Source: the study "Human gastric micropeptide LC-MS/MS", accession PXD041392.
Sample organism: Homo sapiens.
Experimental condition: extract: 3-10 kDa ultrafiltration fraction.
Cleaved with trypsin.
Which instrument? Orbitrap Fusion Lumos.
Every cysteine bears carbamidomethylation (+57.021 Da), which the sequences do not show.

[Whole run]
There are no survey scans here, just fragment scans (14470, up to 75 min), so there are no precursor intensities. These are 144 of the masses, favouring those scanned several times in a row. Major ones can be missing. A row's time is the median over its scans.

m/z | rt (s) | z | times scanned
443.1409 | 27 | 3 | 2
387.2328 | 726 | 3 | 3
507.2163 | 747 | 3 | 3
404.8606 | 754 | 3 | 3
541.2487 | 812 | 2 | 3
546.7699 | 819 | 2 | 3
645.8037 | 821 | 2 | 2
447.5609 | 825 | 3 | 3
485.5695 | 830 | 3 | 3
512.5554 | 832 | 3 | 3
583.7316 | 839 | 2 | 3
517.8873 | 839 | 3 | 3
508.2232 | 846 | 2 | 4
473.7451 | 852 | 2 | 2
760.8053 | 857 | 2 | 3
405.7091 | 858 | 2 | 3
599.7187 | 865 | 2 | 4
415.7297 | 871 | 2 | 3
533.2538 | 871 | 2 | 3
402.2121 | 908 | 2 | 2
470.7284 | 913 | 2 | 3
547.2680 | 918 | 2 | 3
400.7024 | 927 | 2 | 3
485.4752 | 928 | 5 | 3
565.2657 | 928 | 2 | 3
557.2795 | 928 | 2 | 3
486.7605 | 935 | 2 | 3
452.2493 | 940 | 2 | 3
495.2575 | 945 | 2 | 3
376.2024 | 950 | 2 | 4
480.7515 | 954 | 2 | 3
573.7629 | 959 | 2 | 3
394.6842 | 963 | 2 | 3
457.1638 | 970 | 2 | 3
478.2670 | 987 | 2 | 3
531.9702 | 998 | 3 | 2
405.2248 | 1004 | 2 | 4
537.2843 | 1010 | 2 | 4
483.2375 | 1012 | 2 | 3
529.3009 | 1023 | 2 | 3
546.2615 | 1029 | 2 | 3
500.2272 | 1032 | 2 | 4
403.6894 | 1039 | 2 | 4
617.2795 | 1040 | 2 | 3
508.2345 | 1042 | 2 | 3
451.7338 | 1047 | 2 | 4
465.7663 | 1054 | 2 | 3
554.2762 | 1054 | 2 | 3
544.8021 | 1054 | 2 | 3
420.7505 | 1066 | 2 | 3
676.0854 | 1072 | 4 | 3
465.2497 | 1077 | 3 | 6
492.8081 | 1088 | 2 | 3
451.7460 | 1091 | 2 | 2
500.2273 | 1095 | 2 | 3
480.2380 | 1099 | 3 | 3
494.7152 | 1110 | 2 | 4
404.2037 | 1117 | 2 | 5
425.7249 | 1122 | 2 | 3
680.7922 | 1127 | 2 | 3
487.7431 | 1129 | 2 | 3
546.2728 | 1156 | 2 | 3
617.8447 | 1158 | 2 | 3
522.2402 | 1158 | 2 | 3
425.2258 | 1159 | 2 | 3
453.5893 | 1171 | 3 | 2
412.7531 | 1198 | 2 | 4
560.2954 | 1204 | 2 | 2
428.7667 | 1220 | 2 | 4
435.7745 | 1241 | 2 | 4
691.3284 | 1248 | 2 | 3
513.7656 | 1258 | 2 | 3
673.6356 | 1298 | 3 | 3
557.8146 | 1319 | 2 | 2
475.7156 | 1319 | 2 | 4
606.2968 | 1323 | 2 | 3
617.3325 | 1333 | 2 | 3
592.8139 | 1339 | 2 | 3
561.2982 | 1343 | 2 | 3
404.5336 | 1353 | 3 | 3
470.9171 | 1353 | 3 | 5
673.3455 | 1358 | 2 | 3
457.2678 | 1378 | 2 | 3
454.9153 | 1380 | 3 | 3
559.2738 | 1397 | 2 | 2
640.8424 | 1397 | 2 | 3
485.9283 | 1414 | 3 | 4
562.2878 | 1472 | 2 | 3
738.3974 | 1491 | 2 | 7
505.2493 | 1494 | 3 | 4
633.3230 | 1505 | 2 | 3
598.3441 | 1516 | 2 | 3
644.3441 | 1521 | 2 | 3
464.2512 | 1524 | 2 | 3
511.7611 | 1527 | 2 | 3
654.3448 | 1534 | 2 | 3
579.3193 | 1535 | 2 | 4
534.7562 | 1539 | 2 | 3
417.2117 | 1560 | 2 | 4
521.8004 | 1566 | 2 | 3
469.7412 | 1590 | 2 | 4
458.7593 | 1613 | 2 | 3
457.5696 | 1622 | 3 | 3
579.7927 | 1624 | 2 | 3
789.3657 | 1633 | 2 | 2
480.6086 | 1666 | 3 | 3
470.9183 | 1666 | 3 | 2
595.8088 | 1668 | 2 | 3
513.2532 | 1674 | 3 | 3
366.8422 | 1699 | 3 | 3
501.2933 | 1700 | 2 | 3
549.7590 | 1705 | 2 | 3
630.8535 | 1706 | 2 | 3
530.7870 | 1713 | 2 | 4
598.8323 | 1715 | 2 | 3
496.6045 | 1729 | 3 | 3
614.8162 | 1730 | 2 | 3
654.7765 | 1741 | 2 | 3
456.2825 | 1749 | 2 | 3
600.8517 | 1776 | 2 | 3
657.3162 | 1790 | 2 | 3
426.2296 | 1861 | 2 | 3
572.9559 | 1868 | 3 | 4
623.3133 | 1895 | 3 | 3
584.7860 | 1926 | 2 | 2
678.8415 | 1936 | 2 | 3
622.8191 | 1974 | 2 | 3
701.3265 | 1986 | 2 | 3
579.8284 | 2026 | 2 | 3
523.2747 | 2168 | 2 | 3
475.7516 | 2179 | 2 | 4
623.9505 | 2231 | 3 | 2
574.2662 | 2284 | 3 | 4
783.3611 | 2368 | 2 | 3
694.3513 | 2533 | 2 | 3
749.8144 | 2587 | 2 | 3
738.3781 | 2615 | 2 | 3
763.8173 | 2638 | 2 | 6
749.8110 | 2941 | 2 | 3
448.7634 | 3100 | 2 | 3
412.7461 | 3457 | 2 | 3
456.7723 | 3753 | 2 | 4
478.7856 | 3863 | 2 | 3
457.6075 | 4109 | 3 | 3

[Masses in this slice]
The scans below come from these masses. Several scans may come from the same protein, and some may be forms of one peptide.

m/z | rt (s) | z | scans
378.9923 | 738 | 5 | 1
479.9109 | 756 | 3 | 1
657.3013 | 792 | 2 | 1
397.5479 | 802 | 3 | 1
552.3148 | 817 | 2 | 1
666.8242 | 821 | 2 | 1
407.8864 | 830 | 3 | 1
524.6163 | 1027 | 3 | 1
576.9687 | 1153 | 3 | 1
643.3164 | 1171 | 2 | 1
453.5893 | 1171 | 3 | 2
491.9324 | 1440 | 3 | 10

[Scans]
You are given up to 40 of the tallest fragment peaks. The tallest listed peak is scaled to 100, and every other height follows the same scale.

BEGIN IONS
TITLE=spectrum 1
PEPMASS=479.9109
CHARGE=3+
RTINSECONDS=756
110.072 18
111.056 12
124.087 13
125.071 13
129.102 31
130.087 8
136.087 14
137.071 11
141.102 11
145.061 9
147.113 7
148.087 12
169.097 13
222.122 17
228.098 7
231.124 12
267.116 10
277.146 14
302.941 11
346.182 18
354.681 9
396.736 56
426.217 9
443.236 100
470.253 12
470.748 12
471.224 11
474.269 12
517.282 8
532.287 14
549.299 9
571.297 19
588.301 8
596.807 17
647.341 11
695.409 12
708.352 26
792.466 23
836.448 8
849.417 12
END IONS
Proposed peptides: {"GSTENIKHQPGGGR": 0.99}
Fragment annotation: immonium H 110.072, b2 145.061, y5++ 222.122, b3-H2O 228.098, y4 346.182, y7++ 354.681, y5 443.236, y10++ 532.287, y6 571.297, y11-NH3++ 588.301, y11++ 596.807, y12++ 647.341, y7 708.352, y8 836.448, b8-H2O 849.417

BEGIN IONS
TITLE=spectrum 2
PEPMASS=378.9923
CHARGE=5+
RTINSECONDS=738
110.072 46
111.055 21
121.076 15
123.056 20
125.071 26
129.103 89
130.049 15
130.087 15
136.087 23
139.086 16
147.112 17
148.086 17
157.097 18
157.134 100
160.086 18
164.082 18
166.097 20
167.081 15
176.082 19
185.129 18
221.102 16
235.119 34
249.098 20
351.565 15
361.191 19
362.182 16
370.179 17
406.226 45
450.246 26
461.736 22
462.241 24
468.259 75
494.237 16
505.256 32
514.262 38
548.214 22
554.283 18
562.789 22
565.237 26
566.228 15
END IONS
Proposed peptides: {"ALQHTESPSETNKPHSK": 0.90}
Fragment annotation: immonium H 110.072, y1-H2O 129.103, y1-NH3 130.087, y1 147.112, a2 157.134, b2 185.129, int(PH) 235.119, y7++ 406.226, b4 450.246, y4 468.259, y9-H2O++ 505.256, y9++ 514.262, y10++ 562.789

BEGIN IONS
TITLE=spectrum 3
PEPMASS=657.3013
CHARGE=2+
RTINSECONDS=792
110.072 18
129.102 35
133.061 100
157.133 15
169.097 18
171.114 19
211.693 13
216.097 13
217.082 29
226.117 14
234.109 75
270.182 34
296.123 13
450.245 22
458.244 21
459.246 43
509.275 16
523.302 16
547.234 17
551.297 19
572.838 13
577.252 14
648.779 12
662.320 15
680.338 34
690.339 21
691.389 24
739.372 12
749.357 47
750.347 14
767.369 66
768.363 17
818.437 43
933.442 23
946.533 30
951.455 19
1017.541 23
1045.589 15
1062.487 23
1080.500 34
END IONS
Proposed peptides: {"ALQHTESPSETN": 0.99}
Fragment annotation: immonium H 110.072, y1 133.061, a2 157.133, y2-H2O 216.097, y2-NH3 217.082, y2 234.109, b4 450.245, a5 523.302, y5 547.234, b5 551.297, b6-H2O 662.320, b6 680.338, a7 739.372, b7-H2O 749.357, b7-NH3 750.347, b7 767.369, b9-H2O 933.442, b9 951.455, b10-H2O 1062.487, b10 1080.500

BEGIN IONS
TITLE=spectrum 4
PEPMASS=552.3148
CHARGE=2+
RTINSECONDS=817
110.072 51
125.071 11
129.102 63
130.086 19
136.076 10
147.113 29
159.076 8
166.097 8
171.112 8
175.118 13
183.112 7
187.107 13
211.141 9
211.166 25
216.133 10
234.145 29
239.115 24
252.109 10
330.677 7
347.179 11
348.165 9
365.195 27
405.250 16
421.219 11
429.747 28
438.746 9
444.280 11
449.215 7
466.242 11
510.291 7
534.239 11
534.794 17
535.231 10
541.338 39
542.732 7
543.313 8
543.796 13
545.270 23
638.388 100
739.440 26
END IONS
Proposed peptides: {"INHTPPPLSK": 0.99}
Fragment annotation: immonium H 110.072, y1-H2O 129.102, y1-NH3 130.086, y1 147.113, y2-H2O 216.133, y2 234.145, int(HT) 239.115, int(NH) 252.109, b6++ 330.677, b3-H2O 347.179, b3-NH3 348.165, b3 365.195, int(PPPL) 405.250, y8-H2O++ 429.747, y8++ 438.746, y4 444.280, b4-NH3 449.215, b4 466.242, y5 541.338, p-H2O++ 543.313, p-NH3++ 543.796, y6 638.388, y7 739.440

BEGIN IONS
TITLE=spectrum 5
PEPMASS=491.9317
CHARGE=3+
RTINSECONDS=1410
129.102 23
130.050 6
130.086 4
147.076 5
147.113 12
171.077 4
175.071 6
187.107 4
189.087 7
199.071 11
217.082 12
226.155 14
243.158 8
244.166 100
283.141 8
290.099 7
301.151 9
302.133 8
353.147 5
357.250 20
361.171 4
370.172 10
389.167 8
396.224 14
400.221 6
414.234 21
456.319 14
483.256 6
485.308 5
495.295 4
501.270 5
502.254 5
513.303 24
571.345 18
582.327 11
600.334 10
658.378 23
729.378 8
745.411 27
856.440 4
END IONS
Proposed peptides: {"DGKLVSESSDVLPK": 0.99}
Fragment annotation: y1-H2O 129.102, y1-NH3 130.086, int(SS-CO) 147.076, y1 147.113, int(SS) 175.071, int(VS) 187.107, int(SE-CO) 189.087, int(SE-H2O) 199.071, int(SE) 217.082, y2-H2O 226.155, y2 244.166, b3-H2O 283.141, int(SSD) 290.099, b3 301.151, int(SDV) 302.133, y3 357.250, int(SSDV) 389.167, b4-H2O 396.224, b4 414.234, y4 456.319, a5 485.308, b5-H2O 495.295, b5 513.303, y5 571.345, b6-H2O 582.327, b6 600.334, y6 658.378, b7 729.378, y7 745.411, y8-H2O 856.440

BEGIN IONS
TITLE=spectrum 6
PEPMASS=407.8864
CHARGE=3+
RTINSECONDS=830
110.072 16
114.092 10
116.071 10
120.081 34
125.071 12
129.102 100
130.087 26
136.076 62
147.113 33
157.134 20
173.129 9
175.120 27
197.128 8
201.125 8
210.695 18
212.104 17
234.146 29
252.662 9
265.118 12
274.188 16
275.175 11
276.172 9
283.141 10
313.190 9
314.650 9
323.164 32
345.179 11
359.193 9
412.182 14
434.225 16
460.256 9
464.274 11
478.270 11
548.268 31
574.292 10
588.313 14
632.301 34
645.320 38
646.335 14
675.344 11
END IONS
Proposed peptides: {"FKTTVPNAESK": 0.99}
Fragment annotation: immonium F 120.081, y1-H2O 129.102, y1-NH3 130.087, y1 147.113, y2 234.146, b2 276.172, int(PNA) 283.141, y6-NH3++ 314.650, y6++ 323.164, y3-H2O 345.179, int(PNAE) 412.182, y4 434.225, b4-H2O 460.256, b4 478.270, y5 548.268, y6 645.320

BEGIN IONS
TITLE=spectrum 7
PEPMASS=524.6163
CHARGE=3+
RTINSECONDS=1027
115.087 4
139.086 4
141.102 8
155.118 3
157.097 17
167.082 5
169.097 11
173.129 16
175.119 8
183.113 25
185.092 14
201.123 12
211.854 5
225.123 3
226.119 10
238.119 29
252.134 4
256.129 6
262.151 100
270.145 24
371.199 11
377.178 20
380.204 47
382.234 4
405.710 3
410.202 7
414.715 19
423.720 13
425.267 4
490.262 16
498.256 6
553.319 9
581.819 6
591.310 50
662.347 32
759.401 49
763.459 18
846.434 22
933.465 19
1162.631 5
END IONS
Proposed peptides: {"PSPQPSSQPLQIHR": 0.90}
Fragment annotation: a2 157.097, b2-H2O 167.082, y1 175.119, b2 185.092, y6++ 382.234, b4 410.202, y3 425.267, y4 553.319, y10++ 581.819, y6 763.459, y10 1162.631

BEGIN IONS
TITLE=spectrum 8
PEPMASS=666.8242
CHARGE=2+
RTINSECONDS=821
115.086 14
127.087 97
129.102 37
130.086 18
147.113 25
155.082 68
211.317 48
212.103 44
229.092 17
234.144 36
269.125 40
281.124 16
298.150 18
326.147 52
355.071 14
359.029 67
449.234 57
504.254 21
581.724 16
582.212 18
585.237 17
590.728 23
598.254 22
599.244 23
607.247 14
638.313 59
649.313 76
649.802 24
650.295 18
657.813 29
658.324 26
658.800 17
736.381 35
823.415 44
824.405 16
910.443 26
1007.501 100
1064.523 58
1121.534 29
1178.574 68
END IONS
Proposed peptides: {"GPGGGPSSSSIGSASK": 0.99}
Fragment annotation: a2 127.087, y1-H2O 129.102, y1-NH3 130.086, y1 147.113, b2 155.082, b3 212.103, y2 234.144, b4 269.125, a5 298.150, b5 326.147, y5 449.234, y11++ 504.254, y15++ 638.313, p-H2O++ 657.813, y8 736.381, y9 823.415, y10 910.443, y11 1007.501, y12 1064.523, y13 1121.534, y14 1178.574

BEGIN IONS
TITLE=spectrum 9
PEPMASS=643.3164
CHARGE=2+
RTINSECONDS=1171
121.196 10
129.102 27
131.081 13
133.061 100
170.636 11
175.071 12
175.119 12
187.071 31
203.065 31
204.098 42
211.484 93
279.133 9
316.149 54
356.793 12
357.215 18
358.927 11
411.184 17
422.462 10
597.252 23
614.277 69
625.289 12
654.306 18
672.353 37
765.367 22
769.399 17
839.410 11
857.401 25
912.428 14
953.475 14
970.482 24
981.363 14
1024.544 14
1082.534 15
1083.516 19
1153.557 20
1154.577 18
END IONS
Proposed peptides: {"SDILKDPPSEAN": 0.99}
Fragment annotation: y1 133.061, a2 175.071, y2-NH3 187.071, b2 203.065, y2 204.098, b3 316.149, int(LKD) 357.215, int(PPSE) 411.184, y6-NH3 597.252, y6 614.277, b6 672.353, b7 769.399, y8 857.401, y9 970.482, b10 1082.534, b11 1153.557

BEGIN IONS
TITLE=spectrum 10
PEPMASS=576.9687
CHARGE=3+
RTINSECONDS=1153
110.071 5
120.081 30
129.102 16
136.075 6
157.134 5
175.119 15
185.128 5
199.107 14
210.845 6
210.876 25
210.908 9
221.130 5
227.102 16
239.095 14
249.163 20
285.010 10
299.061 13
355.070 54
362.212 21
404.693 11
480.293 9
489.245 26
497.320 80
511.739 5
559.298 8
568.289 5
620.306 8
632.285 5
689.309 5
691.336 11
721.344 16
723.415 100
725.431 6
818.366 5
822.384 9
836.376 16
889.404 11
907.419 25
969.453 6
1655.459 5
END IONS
Proposed peptides: {"TDKTADGFAVPEPPKR": 0.90}
Fragment annotation: immonium F 120.081, y1 175.119, int(PE-CO) 199.107, int(PE) 227.102, y4++ 249.163, y6++ 362.212, y4-NH3 480.293, y4 497.320, b6 632.285, b7 689.309, y6 723.415, b8-H2O 818.366, b8 836.376, b9-H2O 889.404, b9 907.419

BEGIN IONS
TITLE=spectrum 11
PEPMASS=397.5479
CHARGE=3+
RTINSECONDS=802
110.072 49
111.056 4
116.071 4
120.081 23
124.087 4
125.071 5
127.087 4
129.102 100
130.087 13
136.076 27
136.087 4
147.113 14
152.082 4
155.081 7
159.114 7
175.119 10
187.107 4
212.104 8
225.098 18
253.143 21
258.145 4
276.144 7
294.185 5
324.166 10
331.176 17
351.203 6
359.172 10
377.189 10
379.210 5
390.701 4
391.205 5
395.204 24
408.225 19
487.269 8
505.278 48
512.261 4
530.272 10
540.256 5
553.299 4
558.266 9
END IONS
Proposed peptides: {"HSVAYKPGGFK": 0.99}
Fragment annotation: immonium H 110.072, immonium F 120.081, int(PG-CO) 127.087, y1-H2O 129.102, y1-NH3 130.087, immonium Y 136.076, y1 147.113, int(PG) 155.081, int(SV-CO) 159.114, int(SV) 187.107, int(PGG) 212.104, b2 225.098, y5++ 253.143, int(SVA) 258.145, y2 294.185, b3 324.166, y3 351.203, int(PGGF) 359.172, b4-H2O 377.189, b4 395.204, y4 408.225, y5 505.278, a5 530.272, b5-H2O 540.256, b5 558.266

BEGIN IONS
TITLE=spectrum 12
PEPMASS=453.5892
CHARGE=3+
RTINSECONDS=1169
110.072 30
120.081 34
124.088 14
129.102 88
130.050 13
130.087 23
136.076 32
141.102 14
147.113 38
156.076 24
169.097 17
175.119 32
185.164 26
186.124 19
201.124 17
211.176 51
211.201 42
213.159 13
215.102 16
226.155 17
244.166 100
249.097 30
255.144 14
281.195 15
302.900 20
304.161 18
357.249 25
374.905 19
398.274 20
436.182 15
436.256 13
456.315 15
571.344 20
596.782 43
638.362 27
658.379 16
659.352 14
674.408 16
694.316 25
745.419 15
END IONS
Relative to scan 5, this peptide measures about 115.03 Da lighter. The peaks in common include that scan's y1, y2, y3, y4, y5, y6 and y7. Moved by the same mass: that scan's b3 to 186.124 (b2 here), b5 to 398.274 (b4 here).
Proposed peptides: {"GKLVSESSDVLPK": 0.99}
Fragment annotation: y1-H2O 129.102, y1-NH3 130.087, b3-H2O++ 141.102, y1 147.113, b2-NH3 169.097, b2 186.124, y2-H2O 226.155, y2 244.166, b3-H2O 281.195, y3 357.249, b4 398.274, y4 456.315, y5 571.344, y6 658.379, y7 745.419

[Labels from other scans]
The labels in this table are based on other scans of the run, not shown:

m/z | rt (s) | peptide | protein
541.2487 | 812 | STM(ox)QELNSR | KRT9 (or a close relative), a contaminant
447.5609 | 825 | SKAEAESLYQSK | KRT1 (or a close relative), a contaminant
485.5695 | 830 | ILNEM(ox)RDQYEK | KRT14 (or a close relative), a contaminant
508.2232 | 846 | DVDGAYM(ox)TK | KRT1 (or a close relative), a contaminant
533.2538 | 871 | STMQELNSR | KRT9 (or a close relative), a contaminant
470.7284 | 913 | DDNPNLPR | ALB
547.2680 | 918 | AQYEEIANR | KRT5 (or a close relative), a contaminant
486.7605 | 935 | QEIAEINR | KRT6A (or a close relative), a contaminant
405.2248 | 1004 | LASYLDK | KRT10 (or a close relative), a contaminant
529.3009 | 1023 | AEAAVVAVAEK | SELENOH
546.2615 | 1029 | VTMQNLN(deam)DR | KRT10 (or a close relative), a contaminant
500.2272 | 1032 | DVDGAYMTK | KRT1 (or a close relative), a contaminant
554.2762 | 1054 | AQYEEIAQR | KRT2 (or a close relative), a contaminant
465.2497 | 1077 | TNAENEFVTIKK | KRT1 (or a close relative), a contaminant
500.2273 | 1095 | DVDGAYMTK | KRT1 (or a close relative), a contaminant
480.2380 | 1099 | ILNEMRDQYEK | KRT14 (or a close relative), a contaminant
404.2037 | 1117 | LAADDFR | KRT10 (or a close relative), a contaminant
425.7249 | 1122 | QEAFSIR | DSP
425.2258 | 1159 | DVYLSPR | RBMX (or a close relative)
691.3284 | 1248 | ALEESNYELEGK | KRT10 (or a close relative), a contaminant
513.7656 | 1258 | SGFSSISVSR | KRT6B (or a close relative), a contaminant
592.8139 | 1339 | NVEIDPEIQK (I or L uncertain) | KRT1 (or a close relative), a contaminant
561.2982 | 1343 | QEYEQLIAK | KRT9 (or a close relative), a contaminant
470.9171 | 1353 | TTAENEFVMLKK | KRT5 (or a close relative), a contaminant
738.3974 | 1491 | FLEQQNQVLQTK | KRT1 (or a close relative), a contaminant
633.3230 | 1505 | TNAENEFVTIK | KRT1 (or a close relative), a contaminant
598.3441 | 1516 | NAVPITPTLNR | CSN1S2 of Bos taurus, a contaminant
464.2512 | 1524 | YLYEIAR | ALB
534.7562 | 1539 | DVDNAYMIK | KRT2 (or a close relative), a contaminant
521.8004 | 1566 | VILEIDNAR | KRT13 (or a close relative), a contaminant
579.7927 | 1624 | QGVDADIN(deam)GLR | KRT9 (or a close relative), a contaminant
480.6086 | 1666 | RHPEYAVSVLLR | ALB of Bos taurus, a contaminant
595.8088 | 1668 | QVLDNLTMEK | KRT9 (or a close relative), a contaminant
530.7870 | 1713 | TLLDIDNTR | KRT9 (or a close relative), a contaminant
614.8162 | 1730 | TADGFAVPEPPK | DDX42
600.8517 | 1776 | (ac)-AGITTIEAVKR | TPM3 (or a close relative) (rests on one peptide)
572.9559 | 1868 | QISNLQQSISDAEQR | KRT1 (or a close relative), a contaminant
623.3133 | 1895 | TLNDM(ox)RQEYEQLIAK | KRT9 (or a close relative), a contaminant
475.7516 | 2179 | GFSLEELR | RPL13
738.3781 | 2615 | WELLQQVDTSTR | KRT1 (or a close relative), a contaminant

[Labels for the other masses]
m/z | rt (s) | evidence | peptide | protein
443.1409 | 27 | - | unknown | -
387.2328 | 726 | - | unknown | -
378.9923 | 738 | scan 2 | ALQHTESPSETNKPHSK | TRIP12
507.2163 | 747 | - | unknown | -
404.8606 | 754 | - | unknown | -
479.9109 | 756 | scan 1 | GSTENIKHQPGGGR | MAP4
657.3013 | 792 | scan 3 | ALQHTESPSETN | TRIP12
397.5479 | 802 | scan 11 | HSVAYKPGGFK | CLDN18
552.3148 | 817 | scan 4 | INHTPPPLSK | THOC2
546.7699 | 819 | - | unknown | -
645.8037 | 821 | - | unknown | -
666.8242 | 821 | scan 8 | GPGGGPSSSSIGSASK | THOC2
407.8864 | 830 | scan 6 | FKTTVPNAESK | THOC2
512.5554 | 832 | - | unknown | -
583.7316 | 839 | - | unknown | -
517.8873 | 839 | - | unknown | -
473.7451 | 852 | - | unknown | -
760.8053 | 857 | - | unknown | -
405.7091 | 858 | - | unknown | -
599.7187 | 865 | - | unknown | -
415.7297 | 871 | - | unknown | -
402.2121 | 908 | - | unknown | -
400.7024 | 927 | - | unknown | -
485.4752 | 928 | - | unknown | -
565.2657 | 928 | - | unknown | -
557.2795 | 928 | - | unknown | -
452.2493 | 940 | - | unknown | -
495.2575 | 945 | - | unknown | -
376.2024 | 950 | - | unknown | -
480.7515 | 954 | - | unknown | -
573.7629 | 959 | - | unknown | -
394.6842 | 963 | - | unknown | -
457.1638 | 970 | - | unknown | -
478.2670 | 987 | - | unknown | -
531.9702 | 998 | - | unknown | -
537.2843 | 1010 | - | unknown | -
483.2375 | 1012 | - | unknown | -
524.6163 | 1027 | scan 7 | PSPQPSSQPLQIHR | EML4
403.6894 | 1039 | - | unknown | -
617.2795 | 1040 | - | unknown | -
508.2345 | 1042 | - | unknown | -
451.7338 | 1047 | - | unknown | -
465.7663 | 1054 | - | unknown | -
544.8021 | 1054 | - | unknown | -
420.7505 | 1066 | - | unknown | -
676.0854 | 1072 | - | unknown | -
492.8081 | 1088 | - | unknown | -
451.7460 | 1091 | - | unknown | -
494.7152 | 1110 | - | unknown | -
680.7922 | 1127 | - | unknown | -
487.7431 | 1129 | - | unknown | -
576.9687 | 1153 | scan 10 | TDKTADGFAVPEPPKR | DDX42
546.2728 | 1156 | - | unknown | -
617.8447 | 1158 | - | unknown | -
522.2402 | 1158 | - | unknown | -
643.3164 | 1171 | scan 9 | SDILKDPPSEAN | RYBP
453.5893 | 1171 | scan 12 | GKLVSESSDVLPK | KRT8 (or a close relative)
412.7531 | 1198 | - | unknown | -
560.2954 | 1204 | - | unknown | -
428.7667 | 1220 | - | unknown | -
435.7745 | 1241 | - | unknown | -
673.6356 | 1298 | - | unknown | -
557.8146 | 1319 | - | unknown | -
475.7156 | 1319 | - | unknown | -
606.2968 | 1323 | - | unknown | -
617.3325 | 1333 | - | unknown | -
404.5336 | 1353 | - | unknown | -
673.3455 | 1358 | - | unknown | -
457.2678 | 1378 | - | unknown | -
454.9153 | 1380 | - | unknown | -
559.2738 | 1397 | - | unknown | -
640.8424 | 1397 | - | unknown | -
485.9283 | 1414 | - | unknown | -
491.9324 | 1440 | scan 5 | DGKLVSESSDVLPK | KRT8 (or a close relative)
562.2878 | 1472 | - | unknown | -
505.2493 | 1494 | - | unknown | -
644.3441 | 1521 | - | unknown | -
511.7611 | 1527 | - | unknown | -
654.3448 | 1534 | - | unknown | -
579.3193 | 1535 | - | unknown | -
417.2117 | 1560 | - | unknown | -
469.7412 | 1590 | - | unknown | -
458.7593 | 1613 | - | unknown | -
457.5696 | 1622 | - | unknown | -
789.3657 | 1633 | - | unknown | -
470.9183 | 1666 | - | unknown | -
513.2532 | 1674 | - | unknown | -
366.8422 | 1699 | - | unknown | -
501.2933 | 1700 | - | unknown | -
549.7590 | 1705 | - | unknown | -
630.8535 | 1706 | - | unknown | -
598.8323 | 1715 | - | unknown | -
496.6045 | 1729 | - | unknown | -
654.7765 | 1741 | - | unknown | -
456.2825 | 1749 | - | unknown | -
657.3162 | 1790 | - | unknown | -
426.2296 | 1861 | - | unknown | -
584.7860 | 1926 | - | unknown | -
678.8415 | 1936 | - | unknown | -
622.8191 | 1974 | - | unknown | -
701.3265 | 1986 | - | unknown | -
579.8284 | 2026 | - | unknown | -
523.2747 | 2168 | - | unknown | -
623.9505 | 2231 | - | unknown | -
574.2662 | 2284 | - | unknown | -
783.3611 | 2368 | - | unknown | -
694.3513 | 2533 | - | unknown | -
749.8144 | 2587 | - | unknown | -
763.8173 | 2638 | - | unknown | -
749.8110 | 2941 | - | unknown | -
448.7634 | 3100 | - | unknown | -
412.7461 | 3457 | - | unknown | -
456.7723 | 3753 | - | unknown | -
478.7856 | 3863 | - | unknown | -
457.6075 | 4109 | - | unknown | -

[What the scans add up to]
- Scans 2 and 3: 2 peptides of E3 ubiquitin-protein ligase TRIP12 (TRIP12, Q14669). These scans cover residues 94-110 of its 1992 residues.
- Scans 4, 6 and 8: 3 peptides of THO complex subunit 2 (THOC2, Q8NI27). These scans cover residues 1203-1218, 1342-1352 and 1440-1449 of its 1593 residues.
- Scans 5 and 12: 2 peptides of Keratin, type II cytoskeletal 8 (KRT8, P05787). These scans cover residues 470-483 of its 483 residues.